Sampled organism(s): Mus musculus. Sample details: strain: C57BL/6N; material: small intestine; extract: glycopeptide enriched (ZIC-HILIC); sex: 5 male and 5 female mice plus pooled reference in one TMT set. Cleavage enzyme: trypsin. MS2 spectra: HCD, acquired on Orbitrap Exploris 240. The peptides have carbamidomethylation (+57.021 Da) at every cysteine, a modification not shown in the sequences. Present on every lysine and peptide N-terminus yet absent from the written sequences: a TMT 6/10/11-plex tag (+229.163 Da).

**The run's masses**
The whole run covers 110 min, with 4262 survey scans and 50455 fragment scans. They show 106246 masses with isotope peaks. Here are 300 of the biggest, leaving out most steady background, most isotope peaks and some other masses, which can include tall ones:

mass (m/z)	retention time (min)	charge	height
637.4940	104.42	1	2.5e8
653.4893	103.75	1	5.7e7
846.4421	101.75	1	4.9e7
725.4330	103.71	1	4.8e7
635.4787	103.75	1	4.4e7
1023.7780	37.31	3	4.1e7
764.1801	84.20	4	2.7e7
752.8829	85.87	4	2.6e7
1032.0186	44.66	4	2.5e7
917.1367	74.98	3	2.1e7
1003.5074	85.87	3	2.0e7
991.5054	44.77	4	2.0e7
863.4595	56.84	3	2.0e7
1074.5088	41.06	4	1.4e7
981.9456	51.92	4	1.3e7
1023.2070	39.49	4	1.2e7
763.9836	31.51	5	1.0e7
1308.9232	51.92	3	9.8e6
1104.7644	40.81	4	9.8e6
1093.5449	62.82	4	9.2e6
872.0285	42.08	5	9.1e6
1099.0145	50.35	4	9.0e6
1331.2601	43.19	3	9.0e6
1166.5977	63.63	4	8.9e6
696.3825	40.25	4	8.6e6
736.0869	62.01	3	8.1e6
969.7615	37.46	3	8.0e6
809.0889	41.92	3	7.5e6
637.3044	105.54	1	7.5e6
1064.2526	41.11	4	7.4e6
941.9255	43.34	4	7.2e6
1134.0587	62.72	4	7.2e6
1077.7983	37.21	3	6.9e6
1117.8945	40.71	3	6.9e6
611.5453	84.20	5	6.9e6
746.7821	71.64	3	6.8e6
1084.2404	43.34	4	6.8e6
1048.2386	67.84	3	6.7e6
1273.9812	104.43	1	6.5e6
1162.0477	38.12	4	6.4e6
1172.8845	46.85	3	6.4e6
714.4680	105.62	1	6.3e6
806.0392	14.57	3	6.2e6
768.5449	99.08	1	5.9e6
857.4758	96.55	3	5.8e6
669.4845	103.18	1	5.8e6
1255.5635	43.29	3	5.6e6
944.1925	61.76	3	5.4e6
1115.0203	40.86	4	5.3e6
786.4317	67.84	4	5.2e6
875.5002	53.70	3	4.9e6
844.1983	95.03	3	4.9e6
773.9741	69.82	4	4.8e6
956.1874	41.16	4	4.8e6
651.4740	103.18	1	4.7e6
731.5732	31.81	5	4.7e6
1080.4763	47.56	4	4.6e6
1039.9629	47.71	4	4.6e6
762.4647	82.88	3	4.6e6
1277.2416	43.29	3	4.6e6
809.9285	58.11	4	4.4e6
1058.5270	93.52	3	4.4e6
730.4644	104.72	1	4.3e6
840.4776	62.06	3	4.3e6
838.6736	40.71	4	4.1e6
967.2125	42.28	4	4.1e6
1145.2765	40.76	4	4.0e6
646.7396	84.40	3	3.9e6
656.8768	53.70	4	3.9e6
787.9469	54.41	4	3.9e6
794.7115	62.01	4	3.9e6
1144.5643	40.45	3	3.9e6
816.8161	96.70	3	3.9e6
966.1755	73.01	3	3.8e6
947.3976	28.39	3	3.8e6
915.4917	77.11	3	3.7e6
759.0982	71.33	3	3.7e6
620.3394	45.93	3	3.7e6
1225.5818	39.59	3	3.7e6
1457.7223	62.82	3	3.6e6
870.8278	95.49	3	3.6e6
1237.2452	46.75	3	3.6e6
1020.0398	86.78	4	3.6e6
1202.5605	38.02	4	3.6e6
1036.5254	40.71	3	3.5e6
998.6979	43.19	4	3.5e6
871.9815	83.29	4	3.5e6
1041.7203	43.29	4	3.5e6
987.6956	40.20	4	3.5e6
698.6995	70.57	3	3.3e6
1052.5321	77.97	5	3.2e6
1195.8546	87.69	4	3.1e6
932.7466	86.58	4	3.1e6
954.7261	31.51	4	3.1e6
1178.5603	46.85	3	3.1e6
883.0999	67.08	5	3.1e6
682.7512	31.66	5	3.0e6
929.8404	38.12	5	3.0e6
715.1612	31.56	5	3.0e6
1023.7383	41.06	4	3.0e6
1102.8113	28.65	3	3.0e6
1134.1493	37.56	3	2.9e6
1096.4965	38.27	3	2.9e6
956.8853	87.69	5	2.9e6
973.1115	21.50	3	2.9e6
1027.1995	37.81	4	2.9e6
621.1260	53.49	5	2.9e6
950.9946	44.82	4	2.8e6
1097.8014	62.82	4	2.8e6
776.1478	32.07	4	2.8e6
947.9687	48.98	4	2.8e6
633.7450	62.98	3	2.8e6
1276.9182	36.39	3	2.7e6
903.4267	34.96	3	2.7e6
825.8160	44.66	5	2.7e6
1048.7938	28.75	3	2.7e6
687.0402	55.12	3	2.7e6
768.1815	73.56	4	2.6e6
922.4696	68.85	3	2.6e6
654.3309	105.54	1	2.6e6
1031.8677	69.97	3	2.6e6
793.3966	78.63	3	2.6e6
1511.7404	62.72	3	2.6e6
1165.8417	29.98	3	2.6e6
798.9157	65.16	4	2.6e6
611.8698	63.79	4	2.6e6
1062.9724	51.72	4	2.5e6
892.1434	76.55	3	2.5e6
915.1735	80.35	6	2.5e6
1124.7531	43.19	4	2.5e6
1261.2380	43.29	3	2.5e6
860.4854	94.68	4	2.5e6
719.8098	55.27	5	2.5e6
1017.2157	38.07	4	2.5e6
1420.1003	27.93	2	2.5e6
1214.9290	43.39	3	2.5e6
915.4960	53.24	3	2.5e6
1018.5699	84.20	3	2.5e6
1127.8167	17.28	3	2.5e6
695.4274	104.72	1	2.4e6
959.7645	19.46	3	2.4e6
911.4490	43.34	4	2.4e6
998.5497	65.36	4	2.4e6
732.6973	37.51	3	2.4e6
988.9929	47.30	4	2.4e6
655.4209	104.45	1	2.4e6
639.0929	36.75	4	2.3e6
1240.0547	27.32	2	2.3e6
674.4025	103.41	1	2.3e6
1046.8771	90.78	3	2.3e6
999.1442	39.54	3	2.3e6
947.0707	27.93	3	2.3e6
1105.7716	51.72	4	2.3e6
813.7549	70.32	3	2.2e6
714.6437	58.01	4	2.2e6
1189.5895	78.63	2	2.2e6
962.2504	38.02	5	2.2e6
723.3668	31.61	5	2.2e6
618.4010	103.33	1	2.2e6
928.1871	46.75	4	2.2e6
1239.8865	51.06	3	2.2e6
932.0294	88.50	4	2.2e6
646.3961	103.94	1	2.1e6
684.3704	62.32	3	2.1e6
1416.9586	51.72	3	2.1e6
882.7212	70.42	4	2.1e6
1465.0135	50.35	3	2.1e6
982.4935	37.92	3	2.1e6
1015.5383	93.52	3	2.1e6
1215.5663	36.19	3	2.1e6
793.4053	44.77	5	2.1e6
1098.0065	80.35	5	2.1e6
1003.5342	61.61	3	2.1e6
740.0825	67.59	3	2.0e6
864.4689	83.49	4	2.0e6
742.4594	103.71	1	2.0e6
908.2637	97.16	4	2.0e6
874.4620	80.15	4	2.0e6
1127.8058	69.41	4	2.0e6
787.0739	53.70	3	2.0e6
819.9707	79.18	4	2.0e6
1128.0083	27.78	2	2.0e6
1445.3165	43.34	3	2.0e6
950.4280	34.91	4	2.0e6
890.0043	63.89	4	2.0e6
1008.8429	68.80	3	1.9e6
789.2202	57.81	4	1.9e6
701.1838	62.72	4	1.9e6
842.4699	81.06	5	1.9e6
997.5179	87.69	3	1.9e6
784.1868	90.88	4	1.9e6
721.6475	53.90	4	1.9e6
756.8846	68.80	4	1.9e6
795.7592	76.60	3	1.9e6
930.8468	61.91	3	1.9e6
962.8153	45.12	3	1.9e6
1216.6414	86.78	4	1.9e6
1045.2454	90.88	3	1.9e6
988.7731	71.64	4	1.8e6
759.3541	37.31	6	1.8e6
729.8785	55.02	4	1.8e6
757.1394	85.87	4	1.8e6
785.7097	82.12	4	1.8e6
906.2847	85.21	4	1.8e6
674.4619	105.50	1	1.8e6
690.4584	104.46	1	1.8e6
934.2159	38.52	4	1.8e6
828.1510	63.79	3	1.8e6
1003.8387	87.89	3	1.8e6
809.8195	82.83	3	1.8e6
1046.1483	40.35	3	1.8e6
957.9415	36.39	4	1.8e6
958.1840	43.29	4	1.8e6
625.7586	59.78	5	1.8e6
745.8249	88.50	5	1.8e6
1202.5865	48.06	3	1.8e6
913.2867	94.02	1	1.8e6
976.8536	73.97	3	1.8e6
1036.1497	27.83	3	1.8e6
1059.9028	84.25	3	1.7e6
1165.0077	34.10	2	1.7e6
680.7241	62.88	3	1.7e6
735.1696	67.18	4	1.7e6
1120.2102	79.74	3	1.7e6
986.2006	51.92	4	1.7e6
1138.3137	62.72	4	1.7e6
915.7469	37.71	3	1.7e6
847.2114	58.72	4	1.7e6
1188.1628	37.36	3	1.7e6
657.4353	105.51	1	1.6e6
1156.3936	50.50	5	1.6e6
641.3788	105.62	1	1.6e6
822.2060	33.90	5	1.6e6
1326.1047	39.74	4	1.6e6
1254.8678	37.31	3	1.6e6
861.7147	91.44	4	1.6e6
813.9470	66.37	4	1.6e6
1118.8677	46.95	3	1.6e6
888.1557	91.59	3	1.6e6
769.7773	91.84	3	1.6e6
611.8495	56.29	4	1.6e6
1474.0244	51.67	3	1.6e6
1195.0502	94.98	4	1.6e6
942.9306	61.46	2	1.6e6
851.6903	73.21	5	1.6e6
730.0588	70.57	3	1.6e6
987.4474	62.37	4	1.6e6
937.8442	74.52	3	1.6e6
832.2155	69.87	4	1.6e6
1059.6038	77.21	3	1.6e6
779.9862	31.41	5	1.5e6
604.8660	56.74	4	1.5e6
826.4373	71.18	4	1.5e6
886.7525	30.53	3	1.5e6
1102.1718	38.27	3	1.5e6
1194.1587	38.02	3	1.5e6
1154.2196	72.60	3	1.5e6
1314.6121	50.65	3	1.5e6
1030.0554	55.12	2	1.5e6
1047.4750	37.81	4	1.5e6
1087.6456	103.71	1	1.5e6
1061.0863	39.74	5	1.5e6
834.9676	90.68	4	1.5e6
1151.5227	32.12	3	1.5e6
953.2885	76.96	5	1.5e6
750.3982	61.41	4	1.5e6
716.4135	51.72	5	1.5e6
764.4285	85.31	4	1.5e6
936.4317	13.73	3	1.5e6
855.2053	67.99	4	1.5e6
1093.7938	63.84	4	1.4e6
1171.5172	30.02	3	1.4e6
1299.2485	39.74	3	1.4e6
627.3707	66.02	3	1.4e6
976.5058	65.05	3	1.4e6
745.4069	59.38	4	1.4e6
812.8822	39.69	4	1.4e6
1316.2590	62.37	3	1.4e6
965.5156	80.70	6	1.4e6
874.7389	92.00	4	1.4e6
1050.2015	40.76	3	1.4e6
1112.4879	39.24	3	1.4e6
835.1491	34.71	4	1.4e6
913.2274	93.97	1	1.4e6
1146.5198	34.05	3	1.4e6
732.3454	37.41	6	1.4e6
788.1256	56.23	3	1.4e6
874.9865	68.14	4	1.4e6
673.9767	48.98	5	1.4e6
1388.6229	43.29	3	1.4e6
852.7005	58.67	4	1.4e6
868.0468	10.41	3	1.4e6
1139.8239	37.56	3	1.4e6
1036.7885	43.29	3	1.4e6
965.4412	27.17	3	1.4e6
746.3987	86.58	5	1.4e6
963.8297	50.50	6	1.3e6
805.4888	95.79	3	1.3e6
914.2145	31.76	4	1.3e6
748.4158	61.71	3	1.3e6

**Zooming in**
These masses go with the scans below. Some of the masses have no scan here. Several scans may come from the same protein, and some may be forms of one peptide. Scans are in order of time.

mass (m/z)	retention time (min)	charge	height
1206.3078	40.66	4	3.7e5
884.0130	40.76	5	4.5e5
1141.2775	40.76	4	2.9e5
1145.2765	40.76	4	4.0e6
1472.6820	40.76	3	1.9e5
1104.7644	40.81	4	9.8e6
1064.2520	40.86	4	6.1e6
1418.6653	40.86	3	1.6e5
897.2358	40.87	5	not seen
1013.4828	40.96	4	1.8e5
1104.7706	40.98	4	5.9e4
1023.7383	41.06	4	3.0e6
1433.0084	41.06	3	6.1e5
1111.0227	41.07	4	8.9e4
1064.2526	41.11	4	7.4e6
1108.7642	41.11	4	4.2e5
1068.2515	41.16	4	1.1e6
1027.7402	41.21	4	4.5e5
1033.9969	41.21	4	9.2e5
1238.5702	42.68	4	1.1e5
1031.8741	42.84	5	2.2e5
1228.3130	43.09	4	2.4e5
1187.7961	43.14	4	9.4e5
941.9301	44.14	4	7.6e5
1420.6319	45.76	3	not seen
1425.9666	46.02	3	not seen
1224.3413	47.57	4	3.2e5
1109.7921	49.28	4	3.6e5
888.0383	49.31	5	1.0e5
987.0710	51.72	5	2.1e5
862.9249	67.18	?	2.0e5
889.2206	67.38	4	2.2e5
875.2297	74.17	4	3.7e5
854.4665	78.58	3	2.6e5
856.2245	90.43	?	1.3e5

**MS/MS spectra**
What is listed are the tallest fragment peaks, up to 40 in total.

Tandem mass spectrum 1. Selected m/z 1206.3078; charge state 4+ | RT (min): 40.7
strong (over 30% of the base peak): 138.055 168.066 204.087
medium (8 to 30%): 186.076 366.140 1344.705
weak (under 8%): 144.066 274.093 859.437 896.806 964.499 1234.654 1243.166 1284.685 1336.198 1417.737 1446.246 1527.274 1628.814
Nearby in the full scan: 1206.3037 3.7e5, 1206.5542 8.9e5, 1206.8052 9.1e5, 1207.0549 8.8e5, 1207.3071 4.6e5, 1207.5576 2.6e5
Peak identities: no ion series assigned
Candidate peptides: unknown

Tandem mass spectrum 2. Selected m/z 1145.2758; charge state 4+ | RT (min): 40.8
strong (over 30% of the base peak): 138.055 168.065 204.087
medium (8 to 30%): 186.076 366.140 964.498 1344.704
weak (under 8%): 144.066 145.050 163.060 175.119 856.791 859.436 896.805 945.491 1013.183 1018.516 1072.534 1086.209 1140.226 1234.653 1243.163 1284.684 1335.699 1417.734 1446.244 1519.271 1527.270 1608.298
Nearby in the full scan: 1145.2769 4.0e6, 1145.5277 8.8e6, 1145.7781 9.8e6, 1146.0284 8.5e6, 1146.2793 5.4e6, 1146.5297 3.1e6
Peak identities: no ion series assigned
Candidate peptides: unidentified

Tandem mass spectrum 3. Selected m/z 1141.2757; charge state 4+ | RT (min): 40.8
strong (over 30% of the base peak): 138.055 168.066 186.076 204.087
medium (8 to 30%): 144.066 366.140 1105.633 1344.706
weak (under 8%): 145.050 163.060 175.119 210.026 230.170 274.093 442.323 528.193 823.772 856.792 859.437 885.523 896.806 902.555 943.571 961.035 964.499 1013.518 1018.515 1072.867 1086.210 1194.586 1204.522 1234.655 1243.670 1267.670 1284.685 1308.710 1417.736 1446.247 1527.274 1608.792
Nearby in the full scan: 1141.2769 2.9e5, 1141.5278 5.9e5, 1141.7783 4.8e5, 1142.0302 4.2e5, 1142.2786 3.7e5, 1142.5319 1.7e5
Peak identities: no ion series assigned
Candidate peptides: not identified

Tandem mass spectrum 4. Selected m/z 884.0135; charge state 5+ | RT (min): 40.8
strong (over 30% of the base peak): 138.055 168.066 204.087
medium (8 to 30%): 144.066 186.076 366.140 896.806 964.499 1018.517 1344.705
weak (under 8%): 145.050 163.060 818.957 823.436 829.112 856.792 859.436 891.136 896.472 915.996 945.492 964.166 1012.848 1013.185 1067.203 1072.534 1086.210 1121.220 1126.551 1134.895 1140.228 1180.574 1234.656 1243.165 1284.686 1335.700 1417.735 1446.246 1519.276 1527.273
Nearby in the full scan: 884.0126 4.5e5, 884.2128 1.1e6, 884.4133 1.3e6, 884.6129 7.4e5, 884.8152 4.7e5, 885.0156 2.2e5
Peak identities: no ion series assigned
Candidate peptides: no reliable match

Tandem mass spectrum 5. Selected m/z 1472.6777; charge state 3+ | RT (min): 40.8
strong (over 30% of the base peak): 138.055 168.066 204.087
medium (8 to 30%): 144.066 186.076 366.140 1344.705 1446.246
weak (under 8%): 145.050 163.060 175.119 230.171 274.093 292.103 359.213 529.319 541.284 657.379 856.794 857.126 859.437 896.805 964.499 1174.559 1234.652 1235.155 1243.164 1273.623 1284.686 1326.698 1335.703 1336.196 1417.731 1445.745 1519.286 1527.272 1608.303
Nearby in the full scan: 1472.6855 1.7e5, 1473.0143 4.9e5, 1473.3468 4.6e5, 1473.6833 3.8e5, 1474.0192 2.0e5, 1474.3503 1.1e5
Peak identities: {"y1 +R": 175.12, "y5": 541.28, "b1 +E": 359.21, "b3 +GL": 529.32, "b4 +Q": 657.38, "b6 +SD": 859.44, "b8 +WE": 1174.56, "b9 +V": 1273.62, "HexNAc fragment oxonium": 138.06, "HexNAc fragment oxonium": 144.07, "HexNAc-2H2O oxonium": 168.07, "HexNAc-H2O oxonium": 186.08, "HexNAc oxonium": 204.09, "HexHexNAc oxonium": 366.14, "Y1+++": 896.81, "Y0++": 1243.16, "Y1++": 1344.71, "Y1+Fuc++": 1417.73, "Y2++": 1446.25, "Y2+Fuc++": 1519.29, "Y3++": 1527.27, "Y4++": 1608.30, "whole tag": 230.17}
Candidate peptides:
1. EGLQSDWEVSKINGTHAR, glycosylated (about 1931 Da of glycan, composition uncertain) (0.90)
Source protein: Cadherin-17 (Cdh17, Q9R100)

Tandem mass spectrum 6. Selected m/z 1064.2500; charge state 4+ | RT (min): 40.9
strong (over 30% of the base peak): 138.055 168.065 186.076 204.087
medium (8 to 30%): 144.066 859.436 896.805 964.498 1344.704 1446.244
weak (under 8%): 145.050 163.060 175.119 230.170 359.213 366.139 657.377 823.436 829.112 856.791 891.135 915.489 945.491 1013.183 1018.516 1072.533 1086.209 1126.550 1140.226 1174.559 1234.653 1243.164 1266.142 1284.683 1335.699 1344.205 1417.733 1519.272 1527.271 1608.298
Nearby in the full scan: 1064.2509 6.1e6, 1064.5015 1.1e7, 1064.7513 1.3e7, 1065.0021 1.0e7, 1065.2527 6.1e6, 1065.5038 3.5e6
Peak identities: {"y1 +R": 175.12, "b1 +E": 359.21, "b4 +GLQ": 657.38, "b6 +SD": 859.44, "b8 +WE": 1174.56, "HexNAc fragment oxonium": 138.06, "HexNAc fragment oxonium": 144.07, "HexNAc-2H2O oxonium": 168.07, "HexNAc-H2O oxonium": 186.08, "HexNAc oxonium": 204.09, "HexHexNAc oxonium": 366.14, "Y0+++": 829.11, "Y1+++": 896.81, "Y1+Fuc+++": 945.49, "Y2+Fuc+++": 1013.18, "Y3+++": 1018.52, "Y4+++": 1072.53, "Y5+++": 1126.55, "Y0++": 1243.16, "Y1++": 1344.70, "Y1+Fuc++": 1417.73, "Y2++": 1446.24, "Y2+Fuc++": 1519.27, "Y3++": 1527.27, "Y4++": 1608.30, "whole tag": 230.17}
Candidate peptides:
1. EGLQSDWEVSKIN(+1768.64)GTHAR (0.90)
Source protein: Cadherin-17 (Cdh17, Q9R100)

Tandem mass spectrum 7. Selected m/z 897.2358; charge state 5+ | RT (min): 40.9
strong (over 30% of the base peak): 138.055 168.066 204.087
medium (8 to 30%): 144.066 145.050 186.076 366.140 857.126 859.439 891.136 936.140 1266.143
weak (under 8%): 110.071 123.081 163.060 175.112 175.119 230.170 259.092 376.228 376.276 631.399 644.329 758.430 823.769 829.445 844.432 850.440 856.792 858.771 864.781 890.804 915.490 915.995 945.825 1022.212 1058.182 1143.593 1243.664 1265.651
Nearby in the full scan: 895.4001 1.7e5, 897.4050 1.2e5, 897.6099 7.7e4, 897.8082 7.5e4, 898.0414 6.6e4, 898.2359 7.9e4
Peak identities: no ion series assigned
Candidate peptides: no confident match

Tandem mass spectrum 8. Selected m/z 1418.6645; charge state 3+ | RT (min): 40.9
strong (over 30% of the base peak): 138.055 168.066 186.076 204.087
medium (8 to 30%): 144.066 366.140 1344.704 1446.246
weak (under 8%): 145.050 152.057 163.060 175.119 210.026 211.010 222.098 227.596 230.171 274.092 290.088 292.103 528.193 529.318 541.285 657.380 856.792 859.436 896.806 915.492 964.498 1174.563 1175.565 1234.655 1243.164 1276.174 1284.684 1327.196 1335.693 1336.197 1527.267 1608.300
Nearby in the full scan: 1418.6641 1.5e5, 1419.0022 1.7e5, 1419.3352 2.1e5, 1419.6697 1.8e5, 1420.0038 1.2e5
Peak identities: {"y1 +R": 175.12, "y5": 541.29, "b3 +EGL": 529.32, "b4 +Q": 657.38, "b6 +SD": 859.44, "b8 +WE": 1174.56, "HexNAc fragment oxonium": 138.06, "HexNAc fragment oxonium": 144.07, "HexNAc-2H2O oxonium": 168.07, "HexNAc-H2O oxonium": 186.08, "HexNAc oxonium": 204.09, "HexHexNAc oxonium": 366.14, "Hex2HexNAc oxonium": 528.19, "Y1+++": 896.81, "Y0++": 1243.16, "Y1++": 1344.70, "Y2++": 1446.25, "Y3++": 1527.27, "Y4++": 1608.30, "whole tag": 230.17, "b8 M+1": 1175.57}
Candidate peptides:
1. EGLQSDWEVSKINGTHAR carrying about 1769 Da of N-glycan of unsettled composition (0.90)
Source protein: Cadherin-17 (Cdh17, Q9R100)

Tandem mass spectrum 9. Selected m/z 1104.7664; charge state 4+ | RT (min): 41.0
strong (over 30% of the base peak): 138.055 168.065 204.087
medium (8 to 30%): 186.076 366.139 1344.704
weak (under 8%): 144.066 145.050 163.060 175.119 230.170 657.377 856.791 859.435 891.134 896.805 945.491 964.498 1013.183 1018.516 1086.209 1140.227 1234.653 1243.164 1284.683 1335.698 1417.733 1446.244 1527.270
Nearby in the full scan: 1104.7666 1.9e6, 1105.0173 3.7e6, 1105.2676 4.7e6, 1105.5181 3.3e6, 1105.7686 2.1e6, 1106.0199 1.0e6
Peak identities: no ion series assigned
Candidate peptides: no peptide assigned

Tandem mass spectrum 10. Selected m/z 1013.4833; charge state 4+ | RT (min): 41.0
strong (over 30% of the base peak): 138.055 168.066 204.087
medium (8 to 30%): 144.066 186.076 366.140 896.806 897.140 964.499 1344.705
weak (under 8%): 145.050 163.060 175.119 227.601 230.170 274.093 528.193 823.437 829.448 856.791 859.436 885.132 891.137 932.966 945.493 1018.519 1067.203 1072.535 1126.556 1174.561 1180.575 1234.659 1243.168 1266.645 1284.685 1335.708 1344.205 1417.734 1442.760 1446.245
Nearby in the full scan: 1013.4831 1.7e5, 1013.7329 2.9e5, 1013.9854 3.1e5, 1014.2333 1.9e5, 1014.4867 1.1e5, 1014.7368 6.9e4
Peak identities: no ion series assigned
Candidate peptides: no peptide assigned

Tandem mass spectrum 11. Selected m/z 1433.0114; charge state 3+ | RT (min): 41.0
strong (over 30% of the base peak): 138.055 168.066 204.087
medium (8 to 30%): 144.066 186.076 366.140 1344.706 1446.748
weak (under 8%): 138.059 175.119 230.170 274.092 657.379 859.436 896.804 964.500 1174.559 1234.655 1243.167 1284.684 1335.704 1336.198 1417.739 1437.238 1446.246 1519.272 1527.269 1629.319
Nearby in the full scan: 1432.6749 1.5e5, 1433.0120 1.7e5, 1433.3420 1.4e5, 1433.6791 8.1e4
Peak identities: {"y1 +R": 175.12, "b4": 657.38, "b6 +SD": 859.44, "b8 +WE": 1174.56, "b13-NH3++": 964.50, "HexNAc fragment oxonium": 138.06, "HexNAc fragment oxonium": 144.07, "HexNAc-2H2O oxonium": 168.07, "HexNAc-H2O oxonium": 186.08, "HexNAc oxonium": 204.09, "HexHexNAc oxonium": 366.14, "Y1+++": 896.80, "Y0++": 1243.17, "Y1++": 1344.71, "Y1+Fuc++": 1417.74, "Y2++": 1446.25, "Y2+Fuc++": 1519.27, "Y3++": 1527.27, "whole tag": 230.17, "Y2++ M+1": 1446.75}
Candidate peptides:
1. EGLQSDWEVSKIN(+1809.67)GTHAR with an M+2 precursor (0.90)
Source protein: Cadherin-17 (Cdh17, Q9R100)

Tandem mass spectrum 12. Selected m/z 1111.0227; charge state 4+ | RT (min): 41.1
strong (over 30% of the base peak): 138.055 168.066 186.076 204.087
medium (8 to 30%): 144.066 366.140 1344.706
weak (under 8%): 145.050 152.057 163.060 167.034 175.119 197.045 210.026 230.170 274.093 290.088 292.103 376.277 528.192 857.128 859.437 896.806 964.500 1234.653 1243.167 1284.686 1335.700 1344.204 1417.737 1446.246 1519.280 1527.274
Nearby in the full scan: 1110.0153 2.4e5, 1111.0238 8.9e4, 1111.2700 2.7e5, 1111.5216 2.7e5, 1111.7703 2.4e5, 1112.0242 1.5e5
Peak identities: no ion series assigned
Candidate peptides: no peptide assigned

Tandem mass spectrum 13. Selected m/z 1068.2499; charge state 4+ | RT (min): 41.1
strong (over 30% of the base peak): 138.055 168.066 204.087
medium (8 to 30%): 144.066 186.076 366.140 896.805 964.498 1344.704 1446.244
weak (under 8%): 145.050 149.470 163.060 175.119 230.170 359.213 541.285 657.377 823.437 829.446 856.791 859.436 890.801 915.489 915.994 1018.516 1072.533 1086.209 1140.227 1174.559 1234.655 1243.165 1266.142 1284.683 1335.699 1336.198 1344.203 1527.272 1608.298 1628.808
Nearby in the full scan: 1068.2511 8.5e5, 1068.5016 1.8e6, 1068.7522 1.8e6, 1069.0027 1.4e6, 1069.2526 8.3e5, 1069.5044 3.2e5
Peak identities: {"y1 +R": 175.12, "y5": 541.29, "b1 +E": 359.21, "b4 +GLQ": 657.38, "b6 +SD": 859.44, "b8 +WE": 1174.56, "HexNAc fragment oxonium": 138.06, "HexNAc fragment oxonium": 144.07, "HexNAc-2H2O oxonium": 168.07, "HexNAc-H2O oxonium": 186.08, "HexNAc oxonium": 204.09, "HexHexNAc oxonium": 366.14, "Y1+++": 896.81, "Y3+++": 1018.52, "Y4+++": 1072.53, "Y0++": 1243.17, "Y1++": 1344.70, "Y2++": 1446.24, "Y3++": 1527.27, "Y4++": 1608.30, "whole tag": 230.17}
Candidate peptides:
1. EGLQSDWEVSKIN(+1784.63)GTHAR (0.90)
Source protein: Cadherin-17 (Cdh17, Q9R100)

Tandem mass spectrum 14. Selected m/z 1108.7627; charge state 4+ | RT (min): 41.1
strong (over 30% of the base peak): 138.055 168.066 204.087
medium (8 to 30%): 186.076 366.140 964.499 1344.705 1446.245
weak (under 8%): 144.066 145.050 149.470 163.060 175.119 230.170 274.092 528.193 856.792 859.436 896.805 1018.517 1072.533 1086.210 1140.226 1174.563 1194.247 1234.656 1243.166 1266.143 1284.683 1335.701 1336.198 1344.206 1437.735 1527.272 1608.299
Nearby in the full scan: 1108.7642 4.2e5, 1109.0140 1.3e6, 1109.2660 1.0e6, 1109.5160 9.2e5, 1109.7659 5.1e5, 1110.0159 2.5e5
Peak identities: no ion series assigned
Candidate peptides: unidentified

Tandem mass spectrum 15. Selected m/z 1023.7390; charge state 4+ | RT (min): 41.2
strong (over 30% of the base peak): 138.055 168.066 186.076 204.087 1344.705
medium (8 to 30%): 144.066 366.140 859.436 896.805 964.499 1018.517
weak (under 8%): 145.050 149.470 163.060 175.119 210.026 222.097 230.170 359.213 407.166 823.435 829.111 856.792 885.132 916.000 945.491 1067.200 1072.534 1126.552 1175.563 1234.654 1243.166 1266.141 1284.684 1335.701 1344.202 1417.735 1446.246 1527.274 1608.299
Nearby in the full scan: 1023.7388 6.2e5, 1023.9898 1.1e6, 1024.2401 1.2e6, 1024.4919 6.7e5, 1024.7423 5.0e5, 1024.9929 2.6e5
Peak identities: {"y1 +R": 175.12, "b1 +E": 359.21, "b6": 859.44, "b12++": 916.00, "b13-NH3++": 964.50, "HexNAc fragment oxonium": 138.06, "HexNAc fragment oxonium": 144.07, "HexNAc-2H2O oxonium": 168.07, "HexNAc-H2O oxonium": 186.08, "HexNAc oxonium": 204.09, "HexHexNAc oxonium": 366.14, "Y0+++": 829.11, "Y1+++": 896.81, "Y1+Fuc+++": 945.49, "Y3+++": 1018.52, "Y4+++": 1072.53, "Y5+++": 1126.55, "Y0++": 1243.17, "Y1++": 1344.71, "Y1+Fuc++": 1417.74, "Y2++": 1446.25, "Y3++": 1527.27, "Y4++": 1608.30, "whole tag": 230.17}
Candidate peptides:
1. EGLQSDWEVSKIN(+1606.59)GTHAR (0.90)
Source protein: Cadherin-17 (Cdh17, Q9R100)

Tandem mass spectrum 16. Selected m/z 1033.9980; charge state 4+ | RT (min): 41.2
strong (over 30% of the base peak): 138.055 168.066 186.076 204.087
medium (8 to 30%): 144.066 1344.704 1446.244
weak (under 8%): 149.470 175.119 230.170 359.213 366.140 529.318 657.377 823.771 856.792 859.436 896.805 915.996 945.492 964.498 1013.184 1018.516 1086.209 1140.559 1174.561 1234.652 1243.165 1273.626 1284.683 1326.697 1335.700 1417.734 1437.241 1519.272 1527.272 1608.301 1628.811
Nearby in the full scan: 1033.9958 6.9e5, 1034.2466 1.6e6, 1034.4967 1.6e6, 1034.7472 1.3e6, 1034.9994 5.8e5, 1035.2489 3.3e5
Peak identities: {"y1 +R": 175.12, "b1 +E": 359.21, "b3 +GL": 529.32, "b4 +Q": 657.38, "b6 +SD": 859.44, "b8 +WE": 1174.56, "b9 +V": 1273.63, "b12++ +SKI": 916.00, "HexNAc fragment oxonium": 138.06, "HexNAc fragment oxonium": 144.07, "HexNAc-2H2O oxonium": 168.07, "HexNAc-H2O oxonium": 186.08, "HexNAc oxonium": 204.09, "HexHexNAc oxonium": 366.14, "Y1+++": 896.81, "Y1+Fuc+++": 945.49, "Y2+Fuc+++": 1013.18, "Y3+++": 1018.52, "Y0++": 1243.17, "Y1++": 1344.70, "Y1+Fuc++": 1417.73, "Y2++": 1446.24, "Y2+Fuc++": 1519.27, "Y3++": 1527.27, "Y4++": 1608.30, "whole tag": 230.17}
Candidate peptides:
1. EGLQSDWEVSKINGTHAR plus an N-glycan near 1648 Da; its composition is open (0.90)
Source protein: Cadherin-17 (Cdh17, Q9R100)

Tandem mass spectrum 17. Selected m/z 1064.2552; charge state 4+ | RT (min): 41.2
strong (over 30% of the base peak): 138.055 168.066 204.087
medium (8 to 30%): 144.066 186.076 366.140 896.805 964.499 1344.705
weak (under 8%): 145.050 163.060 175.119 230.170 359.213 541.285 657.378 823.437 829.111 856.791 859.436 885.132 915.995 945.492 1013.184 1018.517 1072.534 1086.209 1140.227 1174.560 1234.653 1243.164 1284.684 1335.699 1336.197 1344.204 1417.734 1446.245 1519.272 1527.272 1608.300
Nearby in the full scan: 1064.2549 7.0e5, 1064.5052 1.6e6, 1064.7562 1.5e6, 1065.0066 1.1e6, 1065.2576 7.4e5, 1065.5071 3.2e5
Peak identities: {"y1 +R": 175.12, "y5": 541.29, "b1 +E": 359.21, "b4 +GLQ": 657.38, "b6 +SD": 859.44, "b8 +WE": 1174.56, "HexNAc fragment oxonium": 138.06, "HexNAc fragment oxonium": 144.07, "HexNAc-2H2O oxonium": 168.07, "HexNAc-H2O oxonium": 186.08, "HexNAc oxonium": 204.09, "HexHexNAc oxonium": 366.14, "Y0+++": 829.11, "Y1+++": 896.81, "Y1+Fuc+++": 945.49, "Y2+Fuc+++": 1013.18, "Y3+++": 1018.52, "Y4+++": 1072.53, "Y0++": 1243.16, "Y1++": 1344.71, "Y1+Fuc++": 1417.73, "Y2++": 1446.25, "Y2+Fuc++": 1519.27, "Y3++": 1527.27, "Y4++": 1608.30, "whole tag": 230.17}
Candidate peptides:
1. EGLQSDWEVSKINGTHAR with an N-glycan of about 1769 Da, composition not settled (0.90)
Source protein: Cadherin-17 (Cdh17, Q9R100)

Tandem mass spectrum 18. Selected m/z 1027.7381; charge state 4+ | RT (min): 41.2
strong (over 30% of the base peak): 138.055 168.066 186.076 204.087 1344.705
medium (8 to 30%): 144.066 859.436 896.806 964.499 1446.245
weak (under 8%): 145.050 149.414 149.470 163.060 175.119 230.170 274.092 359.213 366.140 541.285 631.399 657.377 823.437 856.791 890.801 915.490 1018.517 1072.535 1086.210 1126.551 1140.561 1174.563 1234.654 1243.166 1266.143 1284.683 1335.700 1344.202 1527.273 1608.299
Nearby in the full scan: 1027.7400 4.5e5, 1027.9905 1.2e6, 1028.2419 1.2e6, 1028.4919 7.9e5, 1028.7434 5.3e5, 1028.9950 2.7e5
Peak identities: {"y1 +R": 175.12, "y5": 541.29, "b1 +E": 359.21, "b4 +GLQ": 657.38, "b6 +SD": 859.44, "b8 +WE": 1174.56, "HexNAc fragment oxonium": 138.06, "HexNAc fragment oxonium": 144.07, "HexNAc-2H2O oxonium": 168.07, "HexNAc-H2O oxonium": 186.08, "HexNAc oxonium": 204.09, "HexHexNAc oxonium": 366.14, "Y1+++": 896.81, "Y3+++": 1018.52, "Y4+++": 1072.54, "Y5+++": 1126.55, "Y0++": 1243.17, "Y1++": 1344.71, "Y2++": 1446.25, "Y3++": 1527.27, "Y4++": 1608.30, "whole tag": 230.17}
Candidate peptides:
1. EGLQSDWEVSKINGTHAR with an N-glycan of about 1623 Da, composition not settled (0.90)
Source protein: Cadherin-17 (Cdh17, Q9R100)

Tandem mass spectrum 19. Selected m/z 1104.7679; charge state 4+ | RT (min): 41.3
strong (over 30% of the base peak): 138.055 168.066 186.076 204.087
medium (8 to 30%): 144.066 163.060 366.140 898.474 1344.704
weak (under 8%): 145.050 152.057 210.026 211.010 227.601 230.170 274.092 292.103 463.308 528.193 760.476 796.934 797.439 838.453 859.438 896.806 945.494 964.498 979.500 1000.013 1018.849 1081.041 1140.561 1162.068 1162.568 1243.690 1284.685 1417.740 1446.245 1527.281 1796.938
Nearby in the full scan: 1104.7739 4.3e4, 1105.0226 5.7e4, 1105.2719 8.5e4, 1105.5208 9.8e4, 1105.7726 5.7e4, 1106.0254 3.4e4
Peak identities: no ion series assigned
Candidate peptides: no peptide assigned

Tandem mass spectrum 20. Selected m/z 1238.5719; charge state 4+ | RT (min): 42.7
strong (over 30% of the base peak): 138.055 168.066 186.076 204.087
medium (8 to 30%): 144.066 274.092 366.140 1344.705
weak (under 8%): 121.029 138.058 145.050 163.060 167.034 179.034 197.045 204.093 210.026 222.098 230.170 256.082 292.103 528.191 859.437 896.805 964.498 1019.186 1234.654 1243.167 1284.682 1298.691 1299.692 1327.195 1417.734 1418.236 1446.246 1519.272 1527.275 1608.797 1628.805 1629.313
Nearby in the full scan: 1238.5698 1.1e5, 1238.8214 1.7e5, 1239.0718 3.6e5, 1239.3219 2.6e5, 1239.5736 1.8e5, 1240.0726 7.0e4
Peak identities: no ion series assigned
Candidate peptides: not identified

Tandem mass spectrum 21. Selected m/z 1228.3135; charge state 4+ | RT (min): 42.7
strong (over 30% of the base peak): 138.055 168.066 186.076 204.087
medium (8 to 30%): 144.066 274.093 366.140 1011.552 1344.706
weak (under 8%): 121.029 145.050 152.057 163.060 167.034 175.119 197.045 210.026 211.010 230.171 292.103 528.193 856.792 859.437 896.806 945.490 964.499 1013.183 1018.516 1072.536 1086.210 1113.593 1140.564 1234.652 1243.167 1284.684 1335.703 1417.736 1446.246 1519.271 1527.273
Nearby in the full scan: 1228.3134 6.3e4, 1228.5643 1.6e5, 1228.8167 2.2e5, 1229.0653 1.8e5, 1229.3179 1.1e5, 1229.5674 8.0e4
Peak identities: no ion series assigned
Candidate peptides: unassigned

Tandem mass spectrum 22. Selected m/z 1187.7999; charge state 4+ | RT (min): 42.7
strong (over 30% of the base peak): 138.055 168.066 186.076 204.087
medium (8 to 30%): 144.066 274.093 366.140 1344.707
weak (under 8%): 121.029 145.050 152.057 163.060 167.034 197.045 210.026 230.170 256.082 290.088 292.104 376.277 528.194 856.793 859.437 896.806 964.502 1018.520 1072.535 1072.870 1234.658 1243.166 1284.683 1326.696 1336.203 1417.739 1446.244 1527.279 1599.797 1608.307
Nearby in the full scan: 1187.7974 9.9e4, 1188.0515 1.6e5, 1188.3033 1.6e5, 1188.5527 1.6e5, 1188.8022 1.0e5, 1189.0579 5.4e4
Peak identities: no ion series assigned
Candidate peptides: unidentified

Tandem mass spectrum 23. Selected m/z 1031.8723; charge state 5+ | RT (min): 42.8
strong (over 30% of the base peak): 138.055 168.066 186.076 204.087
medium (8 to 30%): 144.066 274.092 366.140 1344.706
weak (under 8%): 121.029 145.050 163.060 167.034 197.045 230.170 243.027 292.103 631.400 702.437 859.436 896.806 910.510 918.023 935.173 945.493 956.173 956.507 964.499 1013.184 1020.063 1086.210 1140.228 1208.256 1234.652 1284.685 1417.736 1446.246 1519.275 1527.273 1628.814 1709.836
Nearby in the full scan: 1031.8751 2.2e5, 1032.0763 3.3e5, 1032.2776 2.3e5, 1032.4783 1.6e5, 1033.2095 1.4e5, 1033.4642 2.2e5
Peak identities: no ion series assigned
Candidate peptides: no confident match

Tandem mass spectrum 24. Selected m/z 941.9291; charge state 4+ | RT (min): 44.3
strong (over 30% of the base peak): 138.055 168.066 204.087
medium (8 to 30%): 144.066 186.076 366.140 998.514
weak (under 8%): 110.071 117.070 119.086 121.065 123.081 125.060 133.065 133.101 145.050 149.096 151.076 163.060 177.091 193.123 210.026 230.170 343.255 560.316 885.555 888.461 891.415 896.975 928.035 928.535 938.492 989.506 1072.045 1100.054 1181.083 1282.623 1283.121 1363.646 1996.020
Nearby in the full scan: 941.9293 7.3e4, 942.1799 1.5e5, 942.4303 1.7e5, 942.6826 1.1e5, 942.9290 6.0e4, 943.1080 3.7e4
Peak identities: {"y6": 560.32, "y9 +SED": 891.42, "b1 +I": 343.26, "HexNAc fragment oxonium": 138.06, "HexNAc fragment oxonium": 144.07, "HexNAc-2H2O oxonium": 168.07, "HexNAc-H2O oxonium": 186.08, "HexNAc oxonium": 204.09, "HexHexNAc oxonium": 366.14, "Y0++": 896.98, "Y1++": 998.51, "Y2++": 1100.05, "Y3++": 1181.08, "Y1": 1996.02, "whole tag": 230.17}
Candidate peptides:
1. IFQANVSEDAAVGSR with an N-glycan of about 1972 Da, composition not settled (0.90)
Source protein: Cadherin-17 (Cdh17, Q9R100)

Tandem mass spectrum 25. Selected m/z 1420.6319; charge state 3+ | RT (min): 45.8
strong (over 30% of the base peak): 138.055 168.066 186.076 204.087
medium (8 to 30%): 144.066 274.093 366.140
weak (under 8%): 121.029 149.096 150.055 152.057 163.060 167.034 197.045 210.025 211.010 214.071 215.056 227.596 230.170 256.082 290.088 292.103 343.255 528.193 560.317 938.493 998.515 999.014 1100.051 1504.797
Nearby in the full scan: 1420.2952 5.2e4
Peak identities: no ion series assigned
Candidate peptides: no confident match

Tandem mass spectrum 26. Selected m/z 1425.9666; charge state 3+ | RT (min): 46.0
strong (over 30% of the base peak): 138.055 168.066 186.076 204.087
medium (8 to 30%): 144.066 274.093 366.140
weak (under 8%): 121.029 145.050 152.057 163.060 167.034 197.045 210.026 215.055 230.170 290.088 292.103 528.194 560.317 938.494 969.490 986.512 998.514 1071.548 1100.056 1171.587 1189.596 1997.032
Peak identities: no ion series assigned
Candidate peptides: no confident match

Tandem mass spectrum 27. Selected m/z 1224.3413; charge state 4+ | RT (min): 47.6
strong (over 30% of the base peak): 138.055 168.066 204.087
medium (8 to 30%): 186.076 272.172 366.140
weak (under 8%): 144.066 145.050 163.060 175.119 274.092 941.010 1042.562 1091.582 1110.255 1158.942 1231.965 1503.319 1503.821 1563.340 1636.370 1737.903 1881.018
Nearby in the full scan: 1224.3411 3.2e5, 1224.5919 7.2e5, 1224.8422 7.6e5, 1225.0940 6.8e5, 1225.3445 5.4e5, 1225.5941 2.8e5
Peak identities: no ion series assigned
Candidate peptides: unidentified

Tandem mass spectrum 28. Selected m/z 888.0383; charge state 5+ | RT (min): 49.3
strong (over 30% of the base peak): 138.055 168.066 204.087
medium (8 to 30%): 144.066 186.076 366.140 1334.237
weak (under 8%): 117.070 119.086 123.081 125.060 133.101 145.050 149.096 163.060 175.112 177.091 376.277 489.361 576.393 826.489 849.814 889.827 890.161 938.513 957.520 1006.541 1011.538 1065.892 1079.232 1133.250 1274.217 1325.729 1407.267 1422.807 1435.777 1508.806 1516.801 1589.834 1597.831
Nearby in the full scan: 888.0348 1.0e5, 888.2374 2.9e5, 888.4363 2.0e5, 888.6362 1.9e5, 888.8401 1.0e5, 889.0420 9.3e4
Peak identities: {"y1 +K": 376.28, "y2 +L": 489.36, "y3 +S": 576.39, "y5 +SY": 826.49, "y11": 1422.81, "HexNAc fragment oxonium": 138.06, "HexNAc fragment oxonium": 144.07, "HexNAc-2H2O oxonium": 168.07, "HexNAc-H2O oxonium": 186.08, "HexNAc oxonium": 204.09, "HexHexNAc oxonium": 366.14, "Y1+++": 889.83, "Y1+Fuc+++": 938.51, "Y2+++": 957.52, "Y3+++": 1011.54, "Y1++": 1334.24, "Y1+Fuc++": 1407.27, "Y2++": 1435.78, "Y2+Fuc++": 1508.81, "Y3++": 1516.80, "Y4++": 1597.83, "Y1+++ M+1": 890.16}
Candidate peptides:
1. VGNVTARDPEGLTVSYSLK with an N-glycan of about 1972 Da, composition not settled (0.90)
Source protein: Cadherin-17 (Cdh17, Q9R100)

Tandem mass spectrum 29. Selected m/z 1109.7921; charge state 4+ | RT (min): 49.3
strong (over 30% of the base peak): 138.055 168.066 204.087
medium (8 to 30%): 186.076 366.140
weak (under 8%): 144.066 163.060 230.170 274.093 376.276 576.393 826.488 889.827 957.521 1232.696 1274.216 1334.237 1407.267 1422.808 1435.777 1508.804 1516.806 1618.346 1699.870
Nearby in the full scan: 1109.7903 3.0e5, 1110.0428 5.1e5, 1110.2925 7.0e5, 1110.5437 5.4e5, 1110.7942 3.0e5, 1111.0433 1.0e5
Peak identities: {"y1 +K": 376.28, "y3 +SL": 576.39, "y5 +SY": 826.49, "y11": 1422.81, "HexNAc fragment oxonium": 138.06, "HexNAc fragment oxonium": 144.07, "HexNAc-2H2O oxonium": 168.07, "HexNAc-H2O oxonium": 186.08, "HexNAc oxonium": 204.09, "HexHexNAc oxonium": 366.14, "Y1+++": 889.83, "Y2+++": 957.52, "Y0++": 1232.70, "Y1++": 1334.24, "Y1+Fuc++": 1407.27, "Y2++": 1435.78, "Y2+Fuc++": 1508.80, "Y3++": 1516.81, "whole tag": 230.17}
Candidate peptides:
1. VGNVTARDPEGLTVSYSLK plus an N-glycan near 1972 Da; its composition is open (0.90)
Source protein: Cadherin-17 (Cdh17, Q9R100)

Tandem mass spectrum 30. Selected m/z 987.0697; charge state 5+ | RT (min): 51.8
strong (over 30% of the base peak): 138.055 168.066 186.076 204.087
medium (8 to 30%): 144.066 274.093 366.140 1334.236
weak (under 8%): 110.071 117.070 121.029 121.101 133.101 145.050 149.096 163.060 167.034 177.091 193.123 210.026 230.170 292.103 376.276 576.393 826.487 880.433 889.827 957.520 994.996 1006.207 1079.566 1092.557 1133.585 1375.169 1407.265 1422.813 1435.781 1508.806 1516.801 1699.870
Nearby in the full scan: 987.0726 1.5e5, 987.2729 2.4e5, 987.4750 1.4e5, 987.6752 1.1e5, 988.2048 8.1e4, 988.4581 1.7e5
Peak identities: {"y1 +K": 376.28, "y3 +SL": 576.39, "y5 +SY": 826.49, "y11": 1422.81, "HexNAc fragment oxonium": 138.06, "HexNAc fragment oxonium": 144.07, "HexNAc-2H2O oxonium": 168.07, "HexNAc-H2O oxonium": 186.08, "HexNAc oxonium": 204.09, "HexHexNAc oxonium": 366.14, "Y1+++": 889.83, "Y2+++": 957.52, "Y2+Fuc+++": 1006.21, "Y1++": 1334.24, "Y1+Fuc++": 1407.27, "Y2++": 1435.78, "Y2+Fuc++": 1508.81, "Y3++": 1516.80, "whole tag": 230.17}
Candidate peptides:
1. VGNVTARDPEGLTVSYSLK carrying about 2467 Da of N-glycan of unsettled composition (0.90)
Source protein: Cadherin-17 (Cdh17, Q9R100)

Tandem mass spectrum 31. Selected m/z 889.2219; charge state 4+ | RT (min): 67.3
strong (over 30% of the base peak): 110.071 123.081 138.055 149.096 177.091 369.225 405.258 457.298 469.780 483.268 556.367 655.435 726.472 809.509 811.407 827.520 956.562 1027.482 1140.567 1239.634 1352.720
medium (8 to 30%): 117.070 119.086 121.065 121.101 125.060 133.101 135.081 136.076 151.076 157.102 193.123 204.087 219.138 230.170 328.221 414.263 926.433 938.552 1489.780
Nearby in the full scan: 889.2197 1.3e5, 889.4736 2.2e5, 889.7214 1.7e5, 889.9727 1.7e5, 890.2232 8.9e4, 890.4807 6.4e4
Peak identities: {"y3 +PPR": 369.23, "y4 +N": 483.27, "y7 +VND": 811.41, "y8 +D": 926.43, "y9 +T": 1027.48, "y10 +L": 1140.57, "y11 +V": 1239.63, "y12 +L": 1352.72, "y13 +H": 1489.78, "b2 +VQ": 457.30, "b3 +V": 556.37, "b4 +V": 655.44, "b5 +A": 726.47, "b6 +T": 827.52, "b7 +E": 956.56, "b6-H2O": 809.51, "b7-H2O": 938.55, "immonium H": 110.07, "whole tag": 230.17}
Candidate peptides:
1. VQVVATEVGGSSLSSTADFHLVLTDVNDNPPR (0.90)
Source protein: Cadherin-17 (Cdh17, Q9R100)

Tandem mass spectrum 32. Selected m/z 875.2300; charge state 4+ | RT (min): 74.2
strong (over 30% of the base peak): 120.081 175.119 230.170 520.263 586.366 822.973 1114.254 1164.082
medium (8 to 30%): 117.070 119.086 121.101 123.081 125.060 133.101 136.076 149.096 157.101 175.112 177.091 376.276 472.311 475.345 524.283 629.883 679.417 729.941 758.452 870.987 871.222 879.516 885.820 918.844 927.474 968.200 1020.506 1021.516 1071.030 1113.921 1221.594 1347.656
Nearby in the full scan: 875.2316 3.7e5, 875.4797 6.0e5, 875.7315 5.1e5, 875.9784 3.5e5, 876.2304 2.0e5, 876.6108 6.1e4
Peak identities: {"y1 +R": 175.12, "y4 +SVY": 524.28, "y8++": 520.26, "y16++": 927.47, "y18++ +GE": 1020.51, "y19++ +T": 1071.03, "y21++ +SV": 1164.08, "y22++ +D": 1221.59, "b4++": 472.31, "b7++ +IDS": 629.88, "b8++ +V": 679.42, "b9++ +T": 729.94, "b10++ +G": 758.45, "b11++ +E": 822.97, "b12++ +I": 879.52, "y8-H2O": 1021.52, "y11-NH3": 1347.66, "immonium F": 120.08, "immonium Y": 136.08, "whole tag": 230.17}
Candidate peptides:
1. GWLKIDSVTGEIFSAAPLDRETESVYR (0.99)
Source protein: Cadherin-17 (Cdh17, Q9R100)

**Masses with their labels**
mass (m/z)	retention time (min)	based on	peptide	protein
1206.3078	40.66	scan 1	unknown	-
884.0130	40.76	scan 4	unknown	-
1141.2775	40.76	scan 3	unknown	-
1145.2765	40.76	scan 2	unknown	-
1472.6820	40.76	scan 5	EGLQSDWEVSKINGTHAR carrying about 1931 Da of N-glycan of unsettled composition	Cdh17
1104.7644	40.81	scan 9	unknown	-
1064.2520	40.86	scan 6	EGLQSDWEVSKIN(+1768.64)GTHAR	Cdh17
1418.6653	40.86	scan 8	EGLQSDWEVSKINGTHAR plus an N-glycan near 1769 Da; its composition is open	Cdh17
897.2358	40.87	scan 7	unknown	-
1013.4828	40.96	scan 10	unknown	-
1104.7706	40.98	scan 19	unknown	-
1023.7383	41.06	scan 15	EGLQSDWEVSKIN(+1606.59)GTHAR	Cdh17
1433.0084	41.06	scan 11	EGLQSDWEVSKIN(+1809.67)GTHAR with an M+2 precursor	Cdh17
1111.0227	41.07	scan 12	unknown	-
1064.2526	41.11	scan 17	EGLQSDWEVSKINGTHAR with an N-glycan of about 1769 Da, composition not settled	Cdh17
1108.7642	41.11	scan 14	unknown	-
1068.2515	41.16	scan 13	EGLQSDWEVSKIN(+1784.63)GTHAR	Cdh17
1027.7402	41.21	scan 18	EGLQSDWEVSKINGTHAR, glycosylated (about 1623 Da of glycan, composition uncertain)	Cdh17
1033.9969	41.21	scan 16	EGLQSDWEVSKINGTHAR with an N-glycan of about 1648 Da, composition not settled	Cdh17
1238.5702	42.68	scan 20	unknown	-
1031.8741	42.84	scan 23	unknown	-
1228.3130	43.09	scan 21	unknown	-
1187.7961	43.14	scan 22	unknown	-
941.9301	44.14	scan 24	IFQANVSEDAAVGSR with an N-glycan of about 1972 Da, composition not settled	Cdh17
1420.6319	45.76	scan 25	unknown	-
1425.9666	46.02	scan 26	unknown	-
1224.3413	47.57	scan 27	unknown	-
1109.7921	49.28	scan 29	VGNVTARDPEGLTVSYSLK, glycosylated (about 1972 Da of glycan, composition uncertain)	Cdh17
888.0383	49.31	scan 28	VGNVTARDPEGLTVSYSLK plus an N-glycan near 1972 Da; its composition is open	Cdh17
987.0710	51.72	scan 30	VGNVTARDPEGLTVSYSLK carrying about 2467 Da of N-glycan of unsettled composition	Cdh17
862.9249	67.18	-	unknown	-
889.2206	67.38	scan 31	VQVVATEVGGSSLSSTADFHLVLTDVNDNPPR	Cdh17
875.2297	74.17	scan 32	GWLKIDSVTGEIFSAAPLDRETESVYR	Cdh17
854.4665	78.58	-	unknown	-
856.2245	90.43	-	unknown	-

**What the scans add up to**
- Scans 5, 6, 8, 11, 13, 15, 16, 17, 18, 24, 28, 29, 30, 31 and 32: 5 peptides of Cadherin-17 (Cdh17, Q9R100). These scans cover residues 569-602, 607-665 and 709-726 of its 827 residues.